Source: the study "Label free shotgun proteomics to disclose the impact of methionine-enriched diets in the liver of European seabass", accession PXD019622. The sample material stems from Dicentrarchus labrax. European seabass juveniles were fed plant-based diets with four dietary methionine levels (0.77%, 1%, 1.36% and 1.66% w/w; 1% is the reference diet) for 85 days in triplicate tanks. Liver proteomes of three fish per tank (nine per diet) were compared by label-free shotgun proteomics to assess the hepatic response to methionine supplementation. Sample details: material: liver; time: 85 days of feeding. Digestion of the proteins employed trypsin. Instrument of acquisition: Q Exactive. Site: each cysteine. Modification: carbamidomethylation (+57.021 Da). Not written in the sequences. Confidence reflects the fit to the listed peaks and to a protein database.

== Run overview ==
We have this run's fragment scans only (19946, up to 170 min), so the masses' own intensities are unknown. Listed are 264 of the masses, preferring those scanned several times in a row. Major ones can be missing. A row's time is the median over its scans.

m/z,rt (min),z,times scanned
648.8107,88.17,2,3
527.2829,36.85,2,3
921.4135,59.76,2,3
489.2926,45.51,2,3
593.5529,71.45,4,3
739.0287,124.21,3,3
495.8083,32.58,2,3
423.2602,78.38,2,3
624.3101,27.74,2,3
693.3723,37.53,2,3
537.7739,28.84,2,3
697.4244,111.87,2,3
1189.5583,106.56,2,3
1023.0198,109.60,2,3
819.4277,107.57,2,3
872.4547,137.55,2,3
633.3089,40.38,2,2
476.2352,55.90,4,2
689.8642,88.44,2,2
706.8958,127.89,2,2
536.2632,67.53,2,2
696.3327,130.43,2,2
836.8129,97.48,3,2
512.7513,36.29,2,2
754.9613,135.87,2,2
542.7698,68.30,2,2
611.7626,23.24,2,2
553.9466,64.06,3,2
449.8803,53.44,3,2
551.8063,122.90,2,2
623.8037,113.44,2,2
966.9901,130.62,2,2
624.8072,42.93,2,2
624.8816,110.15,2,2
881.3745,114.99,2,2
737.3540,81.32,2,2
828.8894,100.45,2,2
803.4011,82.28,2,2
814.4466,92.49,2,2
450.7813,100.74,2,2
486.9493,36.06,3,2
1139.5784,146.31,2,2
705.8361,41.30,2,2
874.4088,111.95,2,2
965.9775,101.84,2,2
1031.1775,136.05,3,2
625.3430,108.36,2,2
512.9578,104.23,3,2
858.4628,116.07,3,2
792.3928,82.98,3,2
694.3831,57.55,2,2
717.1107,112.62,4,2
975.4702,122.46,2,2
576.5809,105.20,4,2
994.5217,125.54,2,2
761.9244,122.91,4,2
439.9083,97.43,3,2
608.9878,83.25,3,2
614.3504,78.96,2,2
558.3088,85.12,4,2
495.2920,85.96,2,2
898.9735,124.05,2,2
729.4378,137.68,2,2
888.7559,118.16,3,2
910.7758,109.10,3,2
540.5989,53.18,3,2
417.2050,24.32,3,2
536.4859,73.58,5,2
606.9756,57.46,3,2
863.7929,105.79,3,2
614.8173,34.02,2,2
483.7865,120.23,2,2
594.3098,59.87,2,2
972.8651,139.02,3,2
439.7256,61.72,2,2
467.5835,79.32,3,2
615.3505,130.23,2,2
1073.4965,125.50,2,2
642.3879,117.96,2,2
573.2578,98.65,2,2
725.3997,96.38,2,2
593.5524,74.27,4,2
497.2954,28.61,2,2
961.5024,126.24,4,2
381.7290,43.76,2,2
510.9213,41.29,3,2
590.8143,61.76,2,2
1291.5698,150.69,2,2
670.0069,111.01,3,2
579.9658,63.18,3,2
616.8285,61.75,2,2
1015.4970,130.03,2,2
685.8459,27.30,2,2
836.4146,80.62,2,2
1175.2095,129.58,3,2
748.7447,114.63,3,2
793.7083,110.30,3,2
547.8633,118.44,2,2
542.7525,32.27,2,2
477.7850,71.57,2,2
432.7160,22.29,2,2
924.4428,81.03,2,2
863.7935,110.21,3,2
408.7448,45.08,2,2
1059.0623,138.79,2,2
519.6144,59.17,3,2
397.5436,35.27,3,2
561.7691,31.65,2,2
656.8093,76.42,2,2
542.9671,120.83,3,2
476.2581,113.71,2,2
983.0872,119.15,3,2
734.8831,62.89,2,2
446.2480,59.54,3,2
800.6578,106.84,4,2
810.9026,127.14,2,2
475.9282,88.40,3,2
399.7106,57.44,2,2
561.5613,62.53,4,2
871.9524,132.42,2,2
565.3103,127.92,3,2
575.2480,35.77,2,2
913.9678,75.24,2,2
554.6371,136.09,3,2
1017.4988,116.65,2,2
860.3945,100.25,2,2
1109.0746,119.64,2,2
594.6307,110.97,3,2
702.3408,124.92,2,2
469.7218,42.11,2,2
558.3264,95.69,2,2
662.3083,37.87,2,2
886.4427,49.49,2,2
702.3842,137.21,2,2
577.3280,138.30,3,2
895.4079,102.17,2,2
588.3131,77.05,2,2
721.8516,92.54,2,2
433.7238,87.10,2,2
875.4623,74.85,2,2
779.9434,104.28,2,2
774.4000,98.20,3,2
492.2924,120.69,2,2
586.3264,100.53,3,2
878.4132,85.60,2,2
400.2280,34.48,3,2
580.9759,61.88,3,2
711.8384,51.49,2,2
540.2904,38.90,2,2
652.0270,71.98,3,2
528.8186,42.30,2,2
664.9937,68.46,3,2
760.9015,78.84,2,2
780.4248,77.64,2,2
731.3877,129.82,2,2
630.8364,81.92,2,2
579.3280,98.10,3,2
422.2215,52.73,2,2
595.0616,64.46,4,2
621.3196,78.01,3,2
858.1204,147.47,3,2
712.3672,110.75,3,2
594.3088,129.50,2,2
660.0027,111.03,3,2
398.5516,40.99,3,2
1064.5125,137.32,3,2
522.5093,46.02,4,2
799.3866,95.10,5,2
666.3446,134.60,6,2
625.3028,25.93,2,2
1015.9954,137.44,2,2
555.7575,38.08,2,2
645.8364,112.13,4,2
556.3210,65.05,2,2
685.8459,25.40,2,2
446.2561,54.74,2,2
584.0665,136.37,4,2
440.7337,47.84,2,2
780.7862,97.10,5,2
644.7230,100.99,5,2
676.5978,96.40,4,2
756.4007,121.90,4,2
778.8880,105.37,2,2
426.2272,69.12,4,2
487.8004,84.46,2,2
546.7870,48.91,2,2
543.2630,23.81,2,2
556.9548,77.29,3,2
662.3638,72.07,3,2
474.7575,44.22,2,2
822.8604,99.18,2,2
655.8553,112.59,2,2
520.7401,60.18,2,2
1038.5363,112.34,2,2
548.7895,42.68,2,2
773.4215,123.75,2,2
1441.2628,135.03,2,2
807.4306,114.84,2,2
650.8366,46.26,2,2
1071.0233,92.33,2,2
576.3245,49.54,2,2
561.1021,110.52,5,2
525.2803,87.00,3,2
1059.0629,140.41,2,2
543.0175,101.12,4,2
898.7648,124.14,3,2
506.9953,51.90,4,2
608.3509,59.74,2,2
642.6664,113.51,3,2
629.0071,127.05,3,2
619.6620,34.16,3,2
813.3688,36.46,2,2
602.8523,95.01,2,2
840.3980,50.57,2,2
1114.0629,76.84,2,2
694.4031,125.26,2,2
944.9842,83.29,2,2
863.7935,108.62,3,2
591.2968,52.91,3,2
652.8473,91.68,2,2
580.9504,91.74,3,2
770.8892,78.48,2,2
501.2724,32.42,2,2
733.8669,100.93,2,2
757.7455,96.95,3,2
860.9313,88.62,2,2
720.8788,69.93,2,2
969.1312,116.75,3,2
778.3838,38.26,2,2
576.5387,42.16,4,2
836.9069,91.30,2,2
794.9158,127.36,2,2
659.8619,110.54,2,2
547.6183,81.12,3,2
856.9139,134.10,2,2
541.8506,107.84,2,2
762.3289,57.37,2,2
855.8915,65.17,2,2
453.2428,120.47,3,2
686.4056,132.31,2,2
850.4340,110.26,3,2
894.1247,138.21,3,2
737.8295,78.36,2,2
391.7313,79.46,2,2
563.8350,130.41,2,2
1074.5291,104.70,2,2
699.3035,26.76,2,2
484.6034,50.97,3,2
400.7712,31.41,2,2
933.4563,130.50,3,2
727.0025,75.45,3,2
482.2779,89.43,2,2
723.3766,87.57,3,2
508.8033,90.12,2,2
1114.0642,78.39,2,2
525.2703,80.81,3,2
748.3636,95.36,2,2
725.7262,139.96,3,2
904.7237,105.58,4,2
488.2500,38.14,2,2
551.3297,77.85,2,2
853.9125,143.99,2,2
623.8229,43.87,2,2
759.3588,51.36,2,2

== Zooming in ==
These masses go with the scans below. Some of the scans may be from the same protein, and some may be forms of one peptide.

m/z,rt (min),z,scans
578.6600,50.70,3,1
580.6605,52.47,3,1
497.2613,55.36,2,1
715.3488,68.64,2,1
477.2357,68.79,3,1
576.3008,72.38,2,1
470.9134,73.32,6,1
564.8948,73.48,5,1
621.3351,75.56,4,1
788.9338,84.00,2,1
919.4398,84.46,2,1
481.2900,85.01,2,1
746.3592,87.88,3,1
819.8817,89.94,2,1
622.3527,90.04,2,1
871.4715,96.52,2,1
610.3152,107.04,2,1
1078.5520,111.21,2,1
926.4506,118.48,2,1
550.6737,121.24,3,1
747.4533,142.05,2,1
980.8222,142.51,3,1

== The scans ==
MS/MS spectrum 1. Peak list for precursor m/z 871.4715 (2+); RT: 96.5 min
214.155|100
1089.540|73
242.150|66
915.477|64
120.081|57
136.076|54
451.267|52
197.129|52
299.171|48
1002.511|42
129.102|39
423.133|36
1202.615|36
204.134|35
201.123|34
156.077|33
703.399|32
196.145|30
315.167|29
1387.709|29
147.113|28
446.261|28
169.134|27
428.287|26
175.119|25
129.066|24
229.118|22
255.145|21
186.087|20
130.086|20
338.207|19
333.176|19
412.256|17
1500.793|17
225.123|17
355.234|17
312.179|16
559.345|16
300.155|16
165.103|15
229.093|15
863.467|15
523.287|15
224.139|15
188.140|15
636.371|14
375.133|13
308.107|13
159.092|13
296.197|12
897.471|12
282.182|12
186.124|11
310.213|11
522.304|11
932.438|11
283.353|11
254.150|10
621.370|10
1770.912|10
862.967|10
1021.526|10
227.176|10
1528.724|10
Top hit: QIIGQLSSPDGSLLEGK
Posterior probability: 99%
Protein: Utrophin (utrn, A0A8C4ESG3)
Annotated peaks: 129.102 [y1-H2O]; 130.086 [y1-NH3]; 147.113 [y1]; 186.087 [internal GQ]; 186.124 [y2-H2O]; 201.123 [internal LS]; 204.134 [y2]; 214.155 [a2]; 224.139 [b2-H2O]; 225.123 [b2-NH3]; 227.176 [internal II]; 242.150 [b2]; 299.171 [internal IGQ]; 300.155 [internal LEG]; 315.167 [y3-H2O]; 333.176 [y3]; 338.207 [b3-NH3]; 355.234 [b3]; 412.256 [b4]; 446.261 [y4]; 522.304 [b5-H2O]; 523.287 [b5-NH3]; 559.345 [y5]; 636.371 [b6-NH3]; 703.399 [y7]; 897.471 [y9-H2O]; 915.477 [y9]; 1002.511 [y10]; 1021.526 [b10-H2O]; 1089.540 [y11]; 1387.709 [y14]; 1500.793 [y15]

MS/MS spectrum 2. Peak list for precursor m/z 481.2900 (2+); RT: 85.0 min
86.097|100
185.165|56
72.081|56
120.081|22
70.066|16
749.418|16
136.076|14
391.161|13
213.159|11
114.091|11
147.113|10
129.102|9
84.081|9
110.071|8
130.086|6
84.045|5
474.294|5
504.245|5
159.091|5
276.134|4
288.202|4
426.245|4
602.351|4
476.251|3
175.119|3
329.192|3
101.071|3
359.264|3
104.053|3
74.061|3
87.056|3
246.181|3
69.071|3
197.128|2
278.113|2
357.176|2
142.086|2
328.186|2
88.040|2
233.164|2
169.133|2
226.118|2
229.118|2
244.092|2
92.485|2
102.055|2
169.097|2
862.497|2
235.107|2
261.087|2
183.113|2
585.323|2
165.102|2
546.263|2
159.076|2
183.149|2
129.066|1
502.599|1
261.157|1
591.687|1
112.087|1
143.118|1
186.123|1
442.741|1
Top hit: VIFQDLVK
Posterior probability: 99%
Protein: Iron-binding zinc finger CDGSH type domain-containing protein (A0A8P4KQH6)
Annotated peaks: 72.081 [V immonium]; 84.045 [Q-NH3 immonium]; 84.081 [K-NH3 immonium]; 86.097 [L/I immonium]; 88.040 [D immonium]; 101.071 [Q immonium]; 120.081 [F immonium]; 129.102 [y1-H2O]; 130.086 [y1-NH3]; 147.113 [y1]; 185.165 [a2]; 213.159 [b2]; 229.118 [internal DL]; 233.164 [internal IF-CO]; 244.092 [internal QD]; 246.181 [y2]; 261.157 [internal IF]; 276.134 [internal FQ]; 328.186 [internal DLV]; 357.176 [internal QDL]; 359.264 [y3]; 391.161 [internal FQD]; 474.294 [y4]; 504.245 [internal IFQD]; 585.323 [y5-NH3]; 602.351 [y5]; 749.418 [y6]; 862.497 [y7]

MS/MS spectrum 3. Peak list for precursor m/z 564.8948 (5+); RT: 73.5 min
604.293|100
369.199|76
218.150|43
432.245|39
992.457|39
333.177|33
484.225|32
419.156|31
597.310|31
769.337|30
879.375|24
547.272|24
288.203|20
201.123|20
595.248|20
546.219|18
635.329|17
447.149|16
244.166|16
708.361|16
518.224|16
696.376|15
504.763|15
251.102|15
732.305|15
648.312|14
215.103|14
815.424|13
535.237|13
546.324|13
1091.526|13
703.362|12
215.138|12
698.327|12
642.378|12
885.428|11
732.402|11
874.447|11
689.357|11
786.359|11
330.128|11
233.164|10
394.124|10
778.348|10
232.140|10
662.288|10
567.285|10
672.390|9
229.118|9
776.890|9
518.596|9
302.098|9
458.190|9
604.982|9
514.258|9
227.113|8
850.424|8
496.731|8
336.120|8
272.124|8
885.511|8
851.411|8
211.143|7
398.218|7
Top hit: SRPHVTHPDIQFHFLPSQVIDHGR
Posterior probability: 90%
Protein: Choline dehydrogenase (chdh, A0A8P4KQV1)
Annotated peaks: 227.113 [b2-NH3]; 232.140 [y2]; 369.199 [y3]; 398.218 [internal HFL]; 484.225 [y4]; 504.763 [y9++]; 514.258 [b9++]; 567.285 [b14+++]; 597.310 [y5]; 604.982 [b15+++]; 696.376 [y6]; 703.362 [y12++]; 708.361 [b12++]; 776.890 [b13++]; 815.424 [b7]; 850.424 [b14++]

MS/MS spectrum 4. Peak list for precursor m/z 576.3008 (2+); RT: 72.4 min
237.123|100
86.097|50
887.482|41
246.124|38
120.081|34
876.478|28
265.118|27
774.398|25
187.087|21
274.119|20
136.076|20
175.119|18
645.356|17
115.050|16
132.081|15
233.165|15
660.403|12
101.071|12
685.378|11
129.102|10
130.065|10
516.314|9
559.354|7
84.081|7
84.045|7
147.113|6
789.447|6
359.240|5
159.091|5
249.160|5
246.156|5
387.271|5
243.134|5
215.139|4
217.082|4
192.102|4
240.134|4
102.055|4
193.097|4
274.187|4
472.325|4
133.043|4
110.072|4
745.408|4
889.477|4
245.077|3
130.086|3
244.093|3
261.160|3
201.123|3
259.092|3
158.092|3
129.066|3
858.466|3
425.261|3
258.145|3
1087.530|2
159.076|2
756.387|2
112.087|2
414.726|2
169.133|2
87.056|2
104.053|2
Top hit: TYLEEELVR
Posterior probability: 99%
Protein: Kinase (itpka, A0A8P4GF08)
Annotated peaks: 84.045 [E-H2O immonium]; 86.097 [L/I immonium]; 102.055 [E immonium]; 112.087 [R-NH3 immonium]; 136.076 [Y immonium]; 158.092 [y1-NH3]; 175.119 [y1]; 215.139 [internal LE-CO]; 237.123 [a2]; 243.134 [internal LE]; 259.092 [internal EE]; 265.118 [b2]; 274.187 [y2]; 387.271 [y3]; 516.314 [y4]; 645.356 [y5]; 756.387 [y6-H2O]; 774.398 [y6]; 887.482 [y7]

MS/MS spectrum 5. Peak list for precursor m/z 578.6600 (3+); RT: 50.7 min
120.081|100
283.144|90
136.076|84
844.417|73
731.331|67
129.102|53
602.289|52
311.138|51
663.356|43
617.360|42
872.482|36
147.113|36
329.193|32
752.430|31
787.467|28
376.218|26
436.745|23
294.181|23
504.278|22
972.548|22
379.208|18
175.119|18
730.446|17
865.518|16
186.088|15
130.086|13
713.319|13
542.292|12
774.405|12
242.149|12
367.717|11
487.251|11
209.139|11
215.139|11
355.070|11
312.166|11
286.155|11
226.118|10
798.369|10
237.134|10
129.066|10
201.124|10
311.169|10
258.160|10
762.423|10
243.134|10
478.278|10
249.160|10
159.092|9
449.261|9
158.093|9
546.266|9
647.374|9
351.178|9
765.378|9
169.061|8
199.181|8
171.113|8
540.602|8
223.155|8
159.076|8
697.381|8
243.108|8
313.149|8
Top hit: LQHVNAVGQGLIQSAAK
Posterior probability: 99%
Protein: Microtubule-actin cross-linking factor 1 (macf1a, A0A8C4I9L4)
Annotated peaks: 129.102 [y1-H2O]; 130.086 [y1-NH3]; 147.113 [y1]; 201.124 [y2-NH3]; 242.149 [b2]; 243.108 [internal GQG]; 351.178 [internal HVN]; 376.218 [y4]; 379.208 [b3]; 449.261 [y9-H2O++]; 478.278 [b4]; 487.251 [y5-NH3]; 504.278 [y5]; 617.360 [y6]; 663.356 [b6]; 730.446 [y7]; 762.423 [b7]; 787.467 [y8]; 972.548 [y10]

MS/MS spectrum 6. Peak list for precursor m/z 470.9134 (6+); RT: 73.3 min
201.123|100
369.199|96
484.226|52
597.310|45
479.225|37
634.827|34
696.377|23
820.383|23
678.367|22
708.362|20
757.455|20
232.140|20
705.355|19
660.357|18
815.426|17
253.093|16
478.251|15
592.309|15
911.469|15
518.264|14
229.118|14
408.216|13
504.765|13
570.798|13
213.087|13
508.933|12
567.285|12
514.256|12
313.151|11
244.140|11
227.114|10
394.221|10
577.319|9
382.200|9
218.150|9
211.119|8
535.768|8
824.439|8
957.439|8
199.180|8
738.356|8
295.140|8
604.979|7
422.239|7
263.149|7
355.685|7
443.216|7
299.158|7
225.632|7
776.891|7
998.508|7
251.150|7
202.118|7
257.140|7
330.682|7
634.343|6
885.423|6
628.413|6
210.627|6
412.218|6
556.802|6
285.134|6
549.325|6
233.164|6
The same neutral mass as scan 3, in a different charge state and at about the same time. The peaks in common include scan 3's b14+++, b15+++, y2, y3, y4, y5, y6 and y9++.
Top hit: SRPHVTHPDIQFHFLPSQVIDHGR
Posterior probability: 99%
Protein: Choline dehydrogenase (chdh, A0A8P4KQV1)
Annotated peaks: 201.123 [internal VT]; 213.087 [internal PD]; 227.114 [b2-NH3]; 229.118 [internal DI]; 232.140 [y2]; 244.140 [b2]; 253.093 [internal DH]; 257.140 [internal FH-CO]; 285.134 [internal FH]; 295.140 [internal PSQ-H2O]; 299.158 [y5++]; 313.151 [internal PSQ]; 330.682 [b6-H2O++]; 369.199 [y3]; 408.216 [b7++]; 412.218 [internal PSQV]; 478.251 [b4]; 484.226 [y4]; 504.765 [y9++]; 514.256 [b9++]; 518.264 [b13+++]; 549.325 [a5]; 567.285 [b14+++]; 570.798 [b10++]; 577.319 [b5]; 597.310 [y5]; 604.979 [b15+++]; 634.827 [b11++]; 660.357 [b6-H2O]; 678.367 [b6]; 696.377 [y6]; 708.362 [b12++]; 738.356 [internal PDIQFH]; 776.891 [b13++]; 815.426 [b7]; 824.439 [y7]; 911.469 [y8]

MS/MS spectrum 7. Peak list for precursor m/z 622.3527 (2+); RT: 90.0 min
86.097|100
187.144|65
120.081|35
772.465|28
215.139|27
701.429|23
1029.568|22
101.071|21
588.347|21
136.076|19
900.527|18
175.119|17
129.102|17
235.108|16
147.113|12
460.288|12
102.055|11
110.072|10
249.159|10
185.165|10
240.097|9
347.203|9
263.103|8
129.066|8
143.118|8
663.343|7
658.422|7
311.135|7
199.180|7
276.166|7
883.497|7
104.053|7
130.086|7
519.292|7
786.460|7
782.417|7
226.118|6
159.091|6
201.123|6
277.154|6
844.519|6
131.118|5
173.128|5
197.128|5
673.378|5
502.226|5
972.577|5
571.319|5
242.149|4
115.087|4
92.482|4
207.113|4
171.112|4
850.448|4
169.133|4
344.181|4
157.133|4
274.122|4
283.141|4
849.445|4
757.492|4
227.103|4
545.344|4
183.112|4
Top hit: TLEQALQLATR
Posterior probability: 99%
Protein: Microtubule-actin cross-linking factor 1 (macf1a, A0A8C4I9L4)
Annotated peaks: 86.097 [L/I immonium]; 101.071 [Q immonium]; 102.055 [E immonium]; 175.119 [y1]; 187.144 [a2]; 197.128 [b2-H2O]; 215.139 [b2]; 242.149 [internal LQ]; 276.166 [y2]; 344.181 [b3]; 347.203 [y3]; 460.288 [y4]; 571.319 [y5-NH3]; 588.347 [y5]; 701.429 [y6]; 772.465 [y7]; 883.497 [y8-NH3]; 900.527 [y8]; 1029.568 [y9]

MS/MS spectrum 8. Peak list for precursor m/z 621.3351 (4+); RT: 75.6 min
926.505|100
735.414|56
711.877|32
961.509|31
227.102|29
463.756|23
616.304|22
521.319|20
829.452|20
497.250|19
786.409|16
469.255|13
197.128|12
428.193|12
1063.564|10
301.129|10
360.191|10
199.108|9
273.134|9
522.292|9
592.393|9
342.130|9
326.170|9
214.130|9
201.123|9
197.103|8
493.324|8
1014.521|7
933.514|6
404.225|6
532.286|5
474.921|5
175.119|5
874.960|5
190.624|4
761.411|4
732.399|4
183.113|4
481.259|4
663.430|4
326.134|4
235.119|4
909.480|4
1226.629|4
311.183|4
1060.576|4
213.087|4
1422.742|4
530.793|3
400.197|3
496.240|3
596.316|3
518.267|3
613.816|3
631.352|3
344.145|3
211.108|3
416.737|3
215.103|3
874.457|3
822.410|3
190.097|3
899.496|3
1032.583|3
Top hit: GRPPLVDPEVPVYHPPTLNTQR
Posterior probability: 99%
Protein: Choline dehydrogenase (chdh, A0A8P4KQV1)
Annotated peaks: 175.119 [y1]; 197.103 [b2-NH3]; 197.128 [internal VP]; 199.108 [internal PT]; 213.087 [internal DP]; 214.130 [b2]; 215.103 [internal VD]; 227.102 [internal PE]; 235.119 [internal HP]; 273.134 [internal YH-CO]; 301.129 [internal YH]; 311.183 [b3]; 326.170 [internal PEV]; 342.130 [internal DPE]; 360.191 [internal PVY]; 400.197 [internal VYH]; 404.225 [y3]; 416.737 [b8++]; 463.756 [y8++]; 474.921 [y12+++]; 481.259 [b9++]; 493.324 [a5]; 497.250 [internal PVYH]; 518.267 [y4]; 521.319 [b5]; 522.292 [internal PPLVD]; 530.793 [b10++]; 532.286 [y9++]; 613.816 [y10++]; 631.352 [y5]; 711.877 [y12++]; 732.399 [y6]; 735.414 [b7]; 761.411 [y13++]; 829.452 [y7]; 874.457 [y15++]; 874.960 [y15++ 13C]; 909.480 [y8-NH3]; 926.505 [y8]; 933.514 [a9]; 961.509 [b9]; 1032.583 [a10]; 1060.576 [b10]; 1063.564 [y9]; 1226.629 [y10]; 1422.742 [y12]

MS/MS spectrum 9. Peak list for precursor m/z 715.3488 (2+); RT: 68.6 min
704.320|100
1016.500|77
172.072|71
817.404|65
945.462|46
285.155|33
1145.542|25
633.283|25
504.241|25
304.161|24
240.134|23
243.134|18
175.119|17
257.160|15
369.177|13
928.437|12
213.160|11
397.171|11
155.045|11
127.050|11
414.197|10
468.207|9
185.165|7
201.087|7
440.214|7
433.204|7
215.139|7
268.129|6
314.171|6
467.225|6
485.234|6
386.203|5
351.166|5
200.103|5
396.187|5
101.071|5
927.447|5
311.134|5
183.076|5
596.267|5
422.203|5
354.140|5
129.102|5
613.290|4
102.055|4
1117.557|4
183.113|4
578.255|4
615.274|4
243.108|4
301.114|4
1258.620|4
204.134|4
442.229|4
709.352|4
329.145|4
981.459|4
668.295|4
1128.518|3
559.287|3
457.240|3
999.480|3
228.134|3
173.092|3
Top hit: GNLEAQIAEAEER
Posterior probability: 99%
Protein: Keratin 5 (krt5, A0A8C4GPA9) (or a close relative)
Annotated peaks: 101.071 [Q immonium]; 102.055 [E immonium]; 155.045 [b2-NH3]; 172.072 [b2]; 173.092 [internal EA-CO]; 175.119 [y1]; 183.076 [internal EA-H2O]; 200.103 [internal AQ]; 201.087 [internal EA]; 215.139 [internal LE-CO]; 228.134 [internal NL]; 243.134 [internal LE]; 257.160 [a3]; 268.129 [b3-NH3]; 285.155 [b3]; 304.161 [y2]; 311.134 [internal EAQ-H2O]; 314.171 [internal LEA]; 329.145 [internal EAQ]; 386.203 [a4]; 396.187 [b4-H2O]; 397.171 [b4-NH3]; 414.197 [b4]; 433.204 [y3]; 442.229 [internal LEAQ]; 457.240 [a5]; 467.225 [b5-H2O]; 468.207 [b5-NH3]; 485.234 [b5]; 504.241 [y4]; 596.267 [b6-NH3]; 613.290 [b6]; 615.274 [y5-H2O]; 633.283 [y5]; 704.320 [y6]; 709.352 [b7-NH3]; 817.404 [y7]; 927.447 [y8-H2O]; 928.437 [y8-NH3]; 945.462 [y8]; 999.480 [y9-NH3]; 1016.500 [y9]; 1128.518 [y10-NH3]; 1145.542 [y10]; 1258.620 [y11]

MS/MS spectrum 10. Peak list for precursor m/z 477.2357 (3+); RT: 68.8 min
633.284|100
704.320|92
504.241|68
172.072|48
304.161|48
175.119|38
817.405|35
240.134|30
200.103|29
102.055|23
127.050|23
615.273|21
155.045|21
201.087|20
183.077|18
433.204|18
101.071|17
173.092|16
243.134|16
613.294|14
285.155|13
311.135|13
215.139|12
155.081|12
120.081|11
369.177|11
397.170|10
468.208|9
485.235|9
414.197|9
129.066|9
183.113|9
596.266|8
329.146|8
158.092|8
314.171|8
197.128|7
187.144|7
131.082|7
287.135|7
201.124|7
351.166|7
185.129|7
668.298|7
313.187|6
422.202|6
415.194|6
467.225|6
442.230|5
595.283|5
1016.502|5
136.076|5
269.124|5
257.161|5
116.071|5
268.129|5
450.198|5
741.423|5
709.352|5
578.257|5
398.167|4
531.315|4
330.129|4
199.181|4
Same neutral mass as scan 9, at another charge and at about the same time. Shared peaks include that scan's y1, y2, y3, y4, y5, y6, y7 and y9.
Top hit: GNLEAQIAEAEER
Posterior probability: 99%
Protein: Keratin 5 (krt5, A0A8C4GPA9) (or a close relative)
Annotated peaks: 101.071 [Q immonium]; 102.055 [E immonium]; 155.045 [b2-NH3]; 158.092 [y1-NH3]; 172.072 [b2]; 173.092 [internal EA-CO]; 175.119 [y1]; 183.077 [internal EA-H2O]; 185.129 [internal IA]; 200.103 [internal AQ]; 201.087 [internal EA]; 215.139 [internal LE-CO]; 243.134 [internal LE]; 257.161 [a3]; 268.129 [b3-NH3]; 285.155 [b3]; 287.135 [y2-NH3]; 304.161 [y2]; 311.135 [internal EAQ-H2O]; 313.187 [internal AQI]; 314.171 [internal LEA]; 329.146 [internal EAQ]; 330.129 [internal EAE]; 397.170 [b4-NH3]; 414.197 [b4]; 415.194 [y3-H2O]; 433.204 [y3]; 442.230 [internal LEAQ]; 467.225 [b5-H2O]; 468.208 [b5-NH3]; 485.235 [b5]; 504.241 [y4]; 595.283 [b6-H2O]; 596.266 [b6-NH3]; 613.294 [b6]; 615.273 [y5-H2O]; 633.284 [y5]; 704.320 [y6]; 709.352 [b7-NH3]; 817.405 [y7]; 1016.502 [y9]

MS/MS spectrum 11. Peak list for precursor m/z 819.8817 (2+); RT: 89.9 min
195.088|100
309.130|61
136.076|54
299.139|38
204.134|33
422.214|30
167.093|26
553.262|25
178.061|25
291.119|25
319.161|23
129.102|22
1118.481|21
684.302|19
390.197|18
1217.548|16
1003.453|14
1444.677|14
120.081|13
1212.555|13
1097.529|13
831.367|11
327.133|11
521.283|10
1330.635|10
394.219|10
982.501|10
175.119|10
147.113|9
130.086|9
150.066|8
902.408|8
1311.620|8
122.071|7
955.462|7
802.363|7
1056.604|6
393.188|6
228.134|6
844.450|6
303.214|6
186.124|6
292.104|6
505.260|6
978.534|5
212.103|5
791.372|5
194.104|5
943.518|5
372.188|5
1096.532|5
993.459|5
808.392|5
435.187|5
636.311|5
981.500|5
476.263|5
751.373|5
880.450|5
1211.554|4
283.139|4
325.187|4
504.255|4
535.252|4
Top hit: GHNLVDTAFMYADGK
Posterior probability: 99%
Protein: Aldo-keto reductase family 7, member A3 (aflatoxin aldehyde reductase) (akr7a3, A0A8P4GHN6)
Annotated peaks: 120.081 [F immonium]; 129.102 [y1-H2O]; 130.086 [y1-NH3]; 136.076 [Y immonium]; 147.113 [y1]; 167.093 [a2]; 186.124 [y2-H2O]; 195.088 [b2]; 204.134 [y2]; 228.134 [internal NL]; 291.119 [b3-H2O]; 292.104 [b3-NH3]; 309.130 [b3]; 319.161 [y3]; 372.188 [y4-H2O]; 390.197 [y4]; 394.219 [a4]; 422.214 [b4]; 435.187 [internal DTAF]; 504.255 [b5-NH3]; 521.283 [b5]; 535.252 [y5-H2O]; 553.262 [y5]; 636.311 [b6]; 684.302 [y6]; 791.372 [y14++]; 808.392 [b8]; 831.367 [y7]; 902.408 [y8]; 955.462 [b9]; 1003.453 [y9]; 1118.481 [y10]; 1217.548 [y11]; 1330.635 [y12]; 1444.677 [y13]

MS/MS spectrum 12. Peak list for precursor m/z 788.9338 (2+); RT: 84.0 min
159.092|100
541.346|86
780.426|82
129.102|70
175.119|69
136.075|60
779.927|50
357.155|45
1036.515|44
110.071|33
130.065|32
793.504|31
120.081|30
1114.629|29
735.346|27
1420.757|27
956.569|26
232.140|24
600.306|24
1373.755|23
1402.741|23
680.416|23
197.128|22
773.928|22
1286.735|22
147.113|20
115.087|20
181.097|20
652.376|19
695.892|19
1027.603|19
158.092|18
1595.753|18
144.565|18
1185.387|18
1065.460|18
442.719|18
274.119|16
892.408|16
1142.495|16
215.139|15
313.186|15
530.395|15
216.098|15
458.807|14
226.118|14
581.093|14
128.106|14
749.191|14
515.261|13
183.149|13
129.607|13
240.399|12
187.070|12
Top hit: WSTASAYLRPVLGR
Posterior probability: 90%
Protein: Choline dehydrogenase (chdh, A0A8P4KQV1)
Annotated peaks: 136.075 [Y immonium]; 158.092 [y1-NH3]; 159.092 [W immonium]; 175.119 [y1]; 197.128 [internal PV]; 232.140 [y2]; 274.119 [b2]; 357.155 [b3-H2O]; 541.346 [y5]; 652.376 [y12++]; 680.416 [y6-NH3]; 695.892 [y13++]; 779.927 [precursor-H2O++]; 780.426 [precursor-NH3++]; 793.504 [y7-NH3]; 956.569 [y8-NH3]; 1027.603 [y9-NH3]; 1036.515 [b9]; 1114.629 [y10-NH3]; 1373.755 [y13-NH3]; 1402.741 [b13]

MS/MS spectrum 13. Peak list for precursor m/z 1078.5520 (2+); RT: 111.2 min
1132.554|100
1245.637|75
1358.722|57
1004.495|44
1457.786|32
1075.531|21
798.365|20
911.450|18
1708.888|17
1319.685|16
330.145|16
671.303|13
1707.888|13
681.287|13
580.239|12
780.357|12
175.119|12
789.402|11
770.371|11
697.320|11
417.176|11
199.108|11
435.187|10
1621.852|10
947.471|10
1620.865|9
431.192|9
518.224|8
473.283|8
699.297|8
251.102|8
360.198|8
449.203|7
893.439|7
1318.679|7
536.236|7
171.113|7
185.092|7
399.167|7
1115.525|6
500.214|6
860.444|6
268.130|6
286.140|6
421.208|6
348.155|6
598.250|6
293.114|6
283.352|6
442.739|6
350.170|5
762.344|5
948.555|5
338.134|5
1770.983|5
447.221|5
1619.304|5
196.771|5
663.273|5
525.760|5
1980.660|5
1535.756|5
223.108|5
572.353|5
Top hit: TPSYSYVIIGAGSAGCVLANR
Posterior probability: 90%
Protein: Choline dehydrogenase (chdh, A0A8P4KQV1)
Annotated peaks: 171.113 [a2]; 175.119 [y1]; 185.092 [internal PS]; 199.108 [b2]; 223.108 [internal SY-CO]; 251.102 [internal SY]; 268.130 [b3-H2O]; 286.140 [b3]; 330.145 [internal PSY-H2O]; 338.134 [internal SYS]; 348.155 [internal PSY]; 350.170 [internal SYV]; 360.198 [y3]; 421.208 [a4]; 431.192 [b4-H2O]; 435.187 [internal PSYS]; 449.203 [b4]; 473.283 [y4]; 518.224 [b5-H2O]; 536.236 [b5]; 572.353 [y5]; 598.250 [internal PSYSY]; 671.303 [a6]; 681.287 [b6-H2O]; 697.320 [internal PSYSYV]; 699.297 [b6]; 770.371 [a7]; 780.357 [b7-H2O]; 789.402 [y7]; 798.365 [b7]; 860.444 [y8]; 893.439 [b8-H2O]; 911.450 [b8]; 947.471 [y9]; 1004.495 [y10]; 1075.531 [y11]; 1115.525 [y12-NH3]; 1132.554 [y12]; 1245.637 [y13]; 1358.722 [y14]; 1457.786 [y15]; 1620.865 [y16]; 1707.888 [y17]; 1708.888 [y17 13C]

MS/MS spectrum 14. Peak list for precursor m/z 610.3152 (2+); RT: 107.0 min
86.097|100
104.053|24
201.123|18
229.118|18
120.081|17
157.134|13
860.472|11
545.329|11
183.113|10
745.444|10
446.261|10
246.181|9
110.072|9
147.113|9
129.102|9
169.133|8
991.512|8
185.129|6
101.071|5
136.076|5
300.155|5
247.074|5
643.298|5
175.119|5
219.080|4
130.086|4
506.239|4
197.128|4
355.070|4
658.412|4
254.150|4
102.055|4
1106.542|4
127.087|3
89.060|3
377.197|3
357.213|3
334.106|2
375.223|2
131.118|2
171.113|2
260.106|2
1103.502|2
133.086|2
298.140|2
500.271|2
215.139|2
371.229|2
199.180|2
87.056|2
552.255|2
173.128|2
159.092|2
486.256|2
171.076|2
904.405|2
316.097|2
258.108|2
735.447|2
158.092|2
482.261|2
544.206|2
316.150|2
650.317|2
Top hit: LDMDSIVAEVK
Posterior probability: 99%
Protein: Keratin 5 (krt5, A0A8C4GPA9) (or a close relative)
Annotated peaks: 86.097 [L/I immonium]; 102.055 [E immonium]; 104.053 [M immonium]; 129.102 [y1-H2O]; 130.086 [y1-NH3]; 147.113 [y1]; 171.113 [internal VA]; 201.123 [a2]; 219.080 [internal DM-CO]; 229.118 [b2]; 246.181 [y2]; 247.074 [internal DM]; 298.140 [internal DSI-H2O]; 300.155 [internal VAE]; 316.097 [internal MDS-H2O]; 316.150 [internal DSI]; 334.106 [internal MDS]; 357.213 [y3-H2O]; 371.229 [internal SIVA]; 375.223 [y3]; 446.261 [y4]; 544.206 [b5-H2O]; 545.329 [y5]; 658.412 [y6]; 745.444 [y7]; 860.472 [y8]; 991.512 [y9]; 1106.542 [y10]

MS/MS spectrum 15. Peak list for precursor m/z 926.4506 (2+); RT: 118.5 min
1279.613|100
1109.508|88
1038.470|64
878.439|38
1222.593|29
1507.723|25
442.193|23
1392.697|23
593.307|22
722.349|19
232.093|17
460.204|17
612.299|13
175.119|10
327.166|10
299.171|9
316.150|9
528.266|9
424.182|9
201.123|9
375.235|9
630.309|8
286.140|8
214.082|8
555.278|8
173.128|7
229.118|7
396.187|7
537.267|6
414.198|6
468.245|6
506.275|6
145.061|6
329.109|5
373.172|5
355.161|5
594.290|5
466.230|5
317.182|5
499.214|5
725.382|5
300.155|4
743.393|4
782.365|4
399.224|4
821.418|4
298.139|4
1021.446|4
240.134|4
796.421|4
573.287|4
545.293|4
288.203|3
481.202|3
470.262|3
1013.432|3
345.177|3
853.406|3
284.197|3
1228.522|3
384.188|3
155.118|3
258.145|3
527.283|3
Top hit: SGSIDLGLACGVESMSLR
Posterior probability: 99%
Protein: 3-ketoacyl-CoA thiolase B, peroxisomal (A0A8P4GCH1)
Annotated peaks: 145.061 [b2]; 173.128 [internal SI-CO]; 175.119 [y1]; 201.123 [internal SI]; 214.082 [b3-H2O]; 229.118 [internal ID]; 232.093 [b3]; 240.134 [internal GSI-H2O]; 258.145 [internal GSI]; 284.197 [internal LGL]; 286.140 [internal DLG]; 288.203 [y2]; 298.139 [internal SID-H2O]; 316.150 [internal SID]; 317.182 [a4]; 327.166 [b4-H2O]; 345.177 [b4]; 373.172 [internal GSID]; 375.235 [y3]; 399.224 [internal IDLG]; 442.193 [b5-H2O]; 460.204 [b5]; 506.275 [y4]; 545.293 [a6]; 555.278 [b6-H2O]; 573.287 [b6]; 593.307 [y5]; 612.299 [b7-H2O]; 630.309 [b7]; 722.349 [y6]; 725.382 [b8-H2O]; 743.393 [b8]; 796.421 [b9-H2O]; 821.418 [y7]; 878.439 [y8]; 1021.446 [y9-NH3]; 1038.470 [y9]; 1109.508 [y10]; 1222.593 [y11]; 1279.613 [y12]; 1392.697 [y13]; 1507.723 [y14]

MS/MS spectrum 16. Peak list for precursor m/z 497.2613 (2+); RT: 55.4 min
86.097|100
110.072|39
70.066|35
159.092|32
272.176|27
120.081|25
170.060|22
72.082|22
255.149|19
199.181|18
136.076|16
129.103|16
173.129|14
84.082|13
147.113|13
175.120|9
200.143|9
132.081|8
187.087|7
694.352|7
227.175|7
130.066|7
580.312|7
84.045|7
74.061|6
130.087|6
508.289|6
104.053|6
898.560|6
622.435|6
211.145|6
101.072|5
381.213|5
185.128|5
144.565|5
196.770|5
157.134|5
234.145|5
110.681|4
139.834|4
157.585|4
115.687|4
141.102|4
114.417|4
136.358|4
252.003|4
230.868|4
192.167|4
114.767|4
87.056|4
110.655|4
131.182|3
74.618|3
Top hit: WINAQFSK
Posterior probability: 99%
Protein: Utrophin (utrn, A0A8C4ESG3)
Annotated peaks: 84.045 [Q-NH3 immonium]; 84.082 [K-NH3 immonium]; 86.097 [L/I immonium]; 87.056 [N immonium]; 101.072 [Q immonium]; 120.081 [F immonium]; 129.103 [y1-H2O]; 130.087 [y1-NH3]; 147.113 [y1]; 159.092 [W immonium]; 234.145 [y2]; 272.176 [a2]; 381.213 [y3]; 580.312 [y5]; 694.352 [y6]

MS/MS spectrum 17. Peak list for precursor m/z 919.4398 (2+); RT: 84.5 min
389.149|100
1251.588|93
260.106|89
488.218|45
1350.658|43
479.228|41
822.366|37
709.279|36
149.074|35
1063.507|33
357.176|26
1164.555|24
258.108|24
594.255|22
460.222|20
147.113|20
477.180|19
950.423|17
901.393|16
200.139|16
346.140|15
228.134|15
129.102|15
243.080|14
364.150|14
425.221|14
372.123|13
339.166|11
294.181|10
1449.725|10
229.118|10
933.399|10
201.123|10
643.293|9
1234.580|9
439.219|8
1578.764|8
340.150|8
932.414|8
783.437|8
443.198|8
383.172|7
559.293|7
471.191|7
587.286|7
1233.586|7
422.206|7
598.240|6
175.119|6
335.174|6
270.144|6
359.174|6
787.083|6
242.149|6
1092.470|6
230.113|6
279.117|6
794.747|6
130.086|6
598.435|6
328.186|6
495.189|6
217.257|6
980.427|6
Top hit: MQEVVSTLQIDDGSGMK
Posterior probability: 99%
Protein: DNA damage-binding protein 1 (ddb1, A0A8C4I7V8)
Annotated peaks: 129.102 [y1-H2O]; 130.086 [y1-NH3]; 147.113 [y1]; 201.123 [internal EV-CO]; 229.118 [internal EV]; 230.113 [internal QE-CO]; 242.149 [internal LQ]; 243.080 [b2-NH3]; 258.108 [internal QE]; 260.106 [b2]; 328.186 [internal EVV]; 335.174 [y3]; 339.166 [internal QEV-H2O]; 357.176 [internal QEV]; 372.123 [b3-NH3]; 389.149 [b3]; 422.206 [y4]; 460.222 [a4]; 471.191 [b4-NH3]; 479.228 [y5]; 488.218 [b4]; 559.293 [a5]; 587.286 [b5]; 594.255 [y6]; 709.279 [y7]; 822.366 [y8]; 932.414 [y9-H2O]; 933.399 [y9-NH3]; 950.423 [y9]; 1063.507 [y10]; 1164.555 [y11]; 1233.586 [y12-H2O]; 1234.580 [y12-H2O 13C]; 1251.588 [y12]; 1350.658 [y13]; 1449.725 [y14]; 1578.764 [y15]

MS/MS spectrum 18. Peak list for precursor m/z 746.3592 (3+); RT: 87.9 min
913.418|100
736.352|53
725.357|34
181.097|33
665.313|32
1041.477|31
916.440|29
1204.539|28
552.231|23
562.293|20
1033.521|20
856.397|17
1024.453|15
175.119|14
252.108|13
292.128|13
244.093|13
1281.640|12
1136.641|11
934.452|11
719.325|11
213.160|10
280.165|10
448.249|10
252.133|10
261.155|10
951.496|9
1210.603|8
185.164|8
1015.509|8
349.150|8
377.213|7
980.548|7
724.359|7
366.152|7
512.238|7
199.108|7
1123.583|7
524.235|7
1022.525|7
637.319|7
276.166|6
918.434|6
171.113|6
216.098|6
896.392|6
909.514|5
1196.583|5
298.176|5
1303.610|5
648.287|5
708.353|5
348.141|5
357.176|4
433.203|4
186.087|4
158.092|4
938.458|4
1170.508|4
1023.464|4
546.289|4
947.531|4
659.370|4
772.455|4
Top hit: HNNWIAPTVYQGMYNATTR
Posterior probability: 99%
Protein: Aldo-keto reductase family 7, member A3 (aflatoxin aldehyde reductase) (akr7a3, A0A8P4GHN6)
Annotated peaks: 158.092 [y1-NH3]; 171.113 [internal PT-CO]; 175.119 [y1]; 181.097 [internal PT-H2O]; 186.087 [internal QG]; 199.108 [internal PT]; 252.108 [b2]; 276.166 [y2]; 280.165 [internal PTV-H2O]; 292.128 [internal YQ]; 298.176 [internal PTV]; 348.141 [b3-H2O]; 349.150 [internal YQG]; 366.152 [b3]; 377.213 [y3]; 448.249 [y4]; 512.238 [y9-H2O++]; 524.235 [a4]; 552.231 [b4]; 562.293 [y5]; 637.319 [a5]; 648.287 [b5-NH3]; 665.313 [b5]; 708.353 [a6]; 719.325 [b6-NH3]; 725.357 [y6]; 736.352 [b6]; 856.397 [y7]; 896.392 [y8-NH3]; 913.418 [y8]; 916.440 [b8-H2O]; 934.452 [b8]; 1015.509 [b9-H2O]; 1023.464 [y9-H2O]; 1024.453 [y9-NH3]; 1033.521 [b9]; 1041.477 [y9]; 1196.583 [b10]; 1204.539 [y10]; 1303.610 [y11]

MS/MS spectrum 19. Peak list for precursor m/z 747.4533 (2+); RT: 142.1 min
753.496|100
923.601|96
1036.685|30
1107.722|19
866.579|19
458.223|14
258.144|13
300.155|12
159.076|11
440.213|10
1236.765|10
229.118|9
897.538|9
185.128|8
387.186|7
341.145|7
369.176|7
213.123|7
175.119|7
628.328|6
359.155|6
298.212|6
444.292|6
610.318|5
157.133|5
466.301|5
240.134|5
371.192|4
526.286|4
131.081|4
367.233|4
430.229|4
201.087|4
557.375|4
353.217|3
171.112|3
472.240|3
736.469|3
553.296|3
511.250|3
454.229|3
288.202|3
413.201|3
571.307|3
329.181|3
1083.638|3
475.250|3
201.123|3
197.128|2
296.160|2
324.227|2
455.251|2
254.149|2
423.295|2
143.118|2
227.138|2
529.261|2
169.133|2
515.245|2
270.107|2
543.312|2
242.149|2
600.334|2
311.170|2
Top hit: SAVEALGLPVLGVLR
Posterior probability: 99%
Protein: 3-ketoacyl-CoA thiolase B, peroxisomal (A0A8P4GCH1)
Annotated peaks: 131.081 [a2]; 143.118 [internal AV-CO]; 157.133 [internal AL-CO]; 159.076 [b2]; 169.133 [internal PV-CO]; 171.112 [internal AV]; 175.119 [y1]; 185.128 [internal AL]; 197.128 [internal PV]; 201.087 [internal EA]; 201.123 [internal VE-CO]; 229.118 [internal VE]; 240.134 [b3-H2O]; 242.149 [internal ALG]; 258.144 [b3]; 288.202 [y2]; 300.155 [internal AVE]; 367.233 [internal GLPV]; 369.176 [b4-H2O]; 371.192 [internal AVEA]; 387.186 [b4]; 423.295 [internal LPVL]; 430.229 [a5]; 440.213 [b5-H2O]; 444.292 [y4]; 458.223 [b5]; 466.301 [internal PVLGV]; 543.312 [a6]; 553.296 [b6-H2O]; 557.375 [y5]; 571.307 [b6]; 600.334 [a7]; 610.318 [b7-H2O]; 628.328 [b7]; 736.469 [y7-NH3]; 753.496 [y7]; 866.579 [y8]; 923.601 [y9]; 1036.685 [y10]; 1107.722 [y11]; 1236.765 [y12]

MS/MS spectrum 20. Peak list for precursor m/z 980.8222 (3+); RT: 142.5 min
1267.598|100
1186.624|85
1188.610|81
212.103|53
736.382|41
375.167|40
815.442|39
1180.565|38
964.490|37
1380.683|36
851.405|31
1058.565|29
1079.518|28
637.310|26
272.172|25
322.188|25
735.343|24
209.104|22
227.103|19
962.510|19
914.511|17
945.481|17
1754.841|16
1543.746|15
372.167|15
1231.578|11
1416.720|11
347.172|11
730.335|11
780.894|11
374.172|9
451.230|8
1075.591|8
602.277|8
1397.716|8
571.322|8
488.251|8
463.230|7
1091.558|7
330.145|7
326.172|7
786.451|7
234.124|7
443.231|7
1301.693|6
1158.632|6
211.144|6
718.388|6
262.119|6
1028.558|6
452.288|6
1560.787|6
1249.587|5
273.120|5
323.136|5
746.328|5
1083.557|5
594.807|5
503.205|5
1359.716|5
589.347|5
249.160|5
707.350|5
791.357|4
Top hit: SANPLDHPILQPNYLSTDIDVWEFR
Posterior probability: 99%
Protein: Choline dehydrogenase (chdh, A0A8P4KQV1)
Annotated peaks: 211.144 [internal PL]; 212.103 [internal NP]; 273.120 [b3]; 322.188 [y2]; 326.172 [internal PLD]; 375.167 [internal PNY]; 451.230 [y3]; 452.288 [internal PILQ]; 463.230 [internal PLDH]; 488.251 [internal PNYL]; 637.310 [y4]; 707.350 [a7]; 735.343 [b7]; 736.382 [y5]; 780.894 [b14++]; 851.405 [y6]; 945.481 [b9]; 964.490 [y7]; 1058.565 [b10]; 1079.518 [y8]; 1158.632 [a11]; 1180.565 [y9]; 1186.624 [b11]; 1249.587 [y10-H2O]; 1267.598 [y10]; 1380.683 [y11]; 1397.716 [b13]; 1543.746 [y12]; 1560.787 [b14]; 1754.841 [y14]
Likely also present: AHYM[Oxidation]VQPLAFHTPDCNCQGFIDLPEFPFGLEPR [z=4] - 209.104 [b2]; 272.172 [y2]; 372.167 [b3]; 571.322 [y5]; 718.388 [y6]; 746.328 [b6]; 815.442 [y7]; 962.510 [y8]; 1091.558 [y9]; 1188.610 [y10]; 1301.693 [y11]; 1416.720 [y12]

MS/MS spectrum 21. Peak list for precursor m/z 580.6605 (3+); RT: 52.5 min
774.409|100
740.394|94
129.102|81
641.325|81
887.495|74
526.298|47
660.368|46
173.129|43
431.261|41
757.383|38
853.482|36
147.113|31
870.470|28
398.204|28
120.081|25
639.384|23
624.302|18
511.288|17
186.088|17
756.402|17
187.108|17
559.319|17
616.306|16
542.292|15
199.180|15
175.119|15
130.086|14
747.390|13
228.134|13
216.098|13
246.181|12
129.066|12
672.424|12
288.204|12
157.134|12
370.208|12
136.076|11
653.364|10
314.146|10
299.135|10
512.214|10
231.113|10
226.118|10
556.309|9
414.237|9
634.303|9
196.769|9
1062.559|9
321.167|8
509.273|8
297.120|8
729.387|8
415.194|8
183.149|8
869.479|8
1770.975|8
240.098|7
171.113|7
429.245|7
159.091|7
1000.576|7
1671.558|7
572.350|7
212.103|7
Top hit: DVKPSNVLINTQGQVK
Posterior probability: 99%
Protein: mitogen-activated protein kinase kinase (LOC127356502, A0A8C4HI07)
Annotated peaks: 129.102 [y1-H2O]; 130.086 [y1-NH3]; 147.113 [y1]; 186.088 [internal QG]; 187.108 [a2]; 216.098 [internal NT]; 228.134 [internal IN]; 246.181 [y2]; 299.135 [internal PSN]; 314.146 [internal QGQ]; 321.167 [b6++]; 398.204 [internal PSNV]; 414.237 [y4-NH3]; 415.194 [internal TQGQ]; 431.261 [y4]; 509.273 [b5-H2O]; 511.288 [internal PSNVL]; 542.292 [y5-NH3]; 559.319 [y5]; 624.302 [b6-NH3]; 641.325 [b6]; 660.368 [y6]; 740.394 [b7]; 756.402 [y7-H2O]; 757.383 [y7-NH3]; 774.409 [y7]; 853.482 [b8]; 869.479 [y8-H2O]; 870.470 [y8-NH3]; 887.495 [y8]; 1000.576 [y9]

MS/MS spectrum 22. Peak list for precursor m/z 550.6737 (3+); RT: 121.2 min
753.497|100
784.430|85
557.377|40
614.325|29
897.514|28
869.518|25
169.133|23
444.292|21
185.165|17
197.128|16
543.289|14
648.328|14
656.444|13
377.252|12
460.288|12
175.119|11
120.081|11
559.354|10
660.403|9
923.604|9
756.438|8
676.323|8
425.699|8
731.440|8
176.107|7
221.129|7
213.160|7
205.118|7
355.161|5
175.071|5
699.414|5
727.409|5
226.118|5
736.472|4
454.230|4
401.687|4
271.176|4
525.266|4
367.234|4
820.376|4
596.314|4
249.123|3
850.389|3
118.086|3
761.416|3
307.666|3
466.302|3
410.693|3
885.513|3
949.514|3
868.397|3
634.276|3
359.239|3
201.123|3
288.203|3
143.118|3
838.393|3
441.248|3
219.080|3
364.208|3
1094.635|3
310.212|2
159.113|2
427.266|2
Relative to scan 19, the neutral mass is about 156.11 Da heavier. Recurring here: that scan's y1, y2, y4, y5, y7 and y9. Shifted by that mass: that scan's b4 to 543.289 (b5 here), b5 to 614.325 (b6 here), b6 to 727.409 (b7 here), b7 to 784.430 (b8 here).
Top hit: RSAVEALGLPVLGVLR
Posterior probability: 99%
Protein: 3-ketoacyl-CoA thiolase B, peroxisomal (A0A8P4GCH1)
Annotated peaks: 169.133 [internal PV-CO]; 175.119 [y1]; 185.165 [internal VL-CO]; 197.128 [internal PV]; 213.160 [internal VL]; 271.176 [y2-NH3]; 288.203 [y2]; 307.666 [b6++]; 310.212 [internal LPV]; 364.208 [b7++]; 367.234 [internal GLPV]; 377.252 [y7++]; 427.266 [y4-NH3]; 444.292 [y4]; 466.302 [internal PVLGV]; 543.289 [b5]; 557.377 [y5]; 596.314 [b6-H2O]; 614.325 [b6]; 656.444 [y6]; 699.414 [a7]; 727.409 [b7]; 736.472 [y7-NH3]; 753.497 [y7]; 756.438 [a8]; 784.430 [b8]; 869.518 [a9]; 897.514 [b9]; 923.604 [y9]

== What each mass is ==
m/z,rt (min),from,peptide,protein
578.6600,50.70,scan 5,LQHVNAVGQGLIQSAAK,macf1a
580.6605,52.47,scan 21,DVKPSNVLINTQGQVK,mitogen-activated protein kinase kinase (A0A8C4HI07)
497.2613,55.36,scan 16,WINAQFSK,utrn
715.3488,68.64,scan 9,GNLEAQIAEAEER,krt5 (or a close relative)
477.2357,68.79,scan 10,GNLEAQIAEAEER,krt5 (or a close relative)
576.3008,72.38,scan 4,TYLEEELVR,itpka
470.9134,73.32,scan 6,SRPHVTHPDIQFHFLPSQVIDHGR,chdh
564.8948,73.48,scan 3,SRPHVTHPDIQFHFLPSQVIDHGR,chdh
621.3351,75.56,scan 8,GRPPLVDPEVPVYHPPTLNTQR,chdh
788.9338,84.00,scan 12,WSTASAYLRPVLGR,chdh
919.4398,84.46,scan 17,MQEVVSTLQIDDGSGMK,ddb1
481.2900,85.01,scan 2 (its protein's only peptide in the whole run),VIFQDLVK,Iron-binding zinc finger CDGSH type domain-containing protein (A0A8P4KQH6) (rests on one peptide)
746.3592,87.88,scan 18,HNNWIAPTVYQGMYNATTR,akr7a3
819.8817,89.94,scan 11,GHNLVDTAFMYADGK,akr7a3
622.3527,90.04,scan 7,TLEQALQLATR,macf1a
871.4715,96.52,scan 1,QIIGQLSSPDGSLLEGK,utrn
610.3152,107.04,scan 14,LDMDSIVAEVK,krt5 (or a close relative)
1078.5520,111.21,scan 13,TPSYSYVIIGAGSAGCVLANR,chdh
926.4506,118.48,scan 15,SGSIDLGLACGVESMSLR,"3-ketoacyl-CoA thiolase B, peroxisomal (A0A8P4GCH1)"
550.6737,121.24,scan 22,RSAVEALGLPVLGVLR,"3-ketoacyl-CoA thiolase B, peroxisomal (A0A8P4GCH1)"
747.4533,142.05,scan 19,SAVEALGLPVLGVLR,"3-ketoacyl-CoA thiolase B, peroxisomal (A0A8P4GCH1)"
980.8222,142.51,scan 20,SANPLDHPILQPNYLSTDIDVWEFR,chdh

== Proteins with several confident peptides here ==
- Scans 1 and 16: 2 peptides of Utrophin (utrn, A0A8C4ESG3). These scans cover residues 41-48 and 2067-2083 of its 3546 residues.
- Scans 3, 6, 8, 12, 13 and 20: 5 peptides of Choline dehydrogenase (chdh, A0A8P4KQV1). These scans cover residues 68-88, 268-281, 419-442, 469-493 and 603-624 of its 624 residues.
- Scans 5 and 7: 2 peptides of Microtubule-actin cross-linking factor 1 (macf1a, A0A8C4I9L4). These scans cover residues 5596-5612 and 5970-5980 of its 7858 residues.
- Scans 9, 10 and 14: 2 peptides of Keratin 5 (krt5, A0A8C4GPA9). These scans cover residues 288-298 and 363-375 of its 469 residues.
- Scans 11 and 18: 2 peptides of Aldo-keto reductase family 7, member A3 (aflatoxin aldehyde reductase) (akr7a3, A0A8P4GHN6). These scans cover residues 71-85 and 186-204 of its 358 residues.
- Scans 15, 19 and 22: 3 peptides of 3-ketoacyl-CoA thiolase B, peroxisomal (A0A8P4GCH1). These scans cover residues 137-154 and 288-303 of its 422 residues.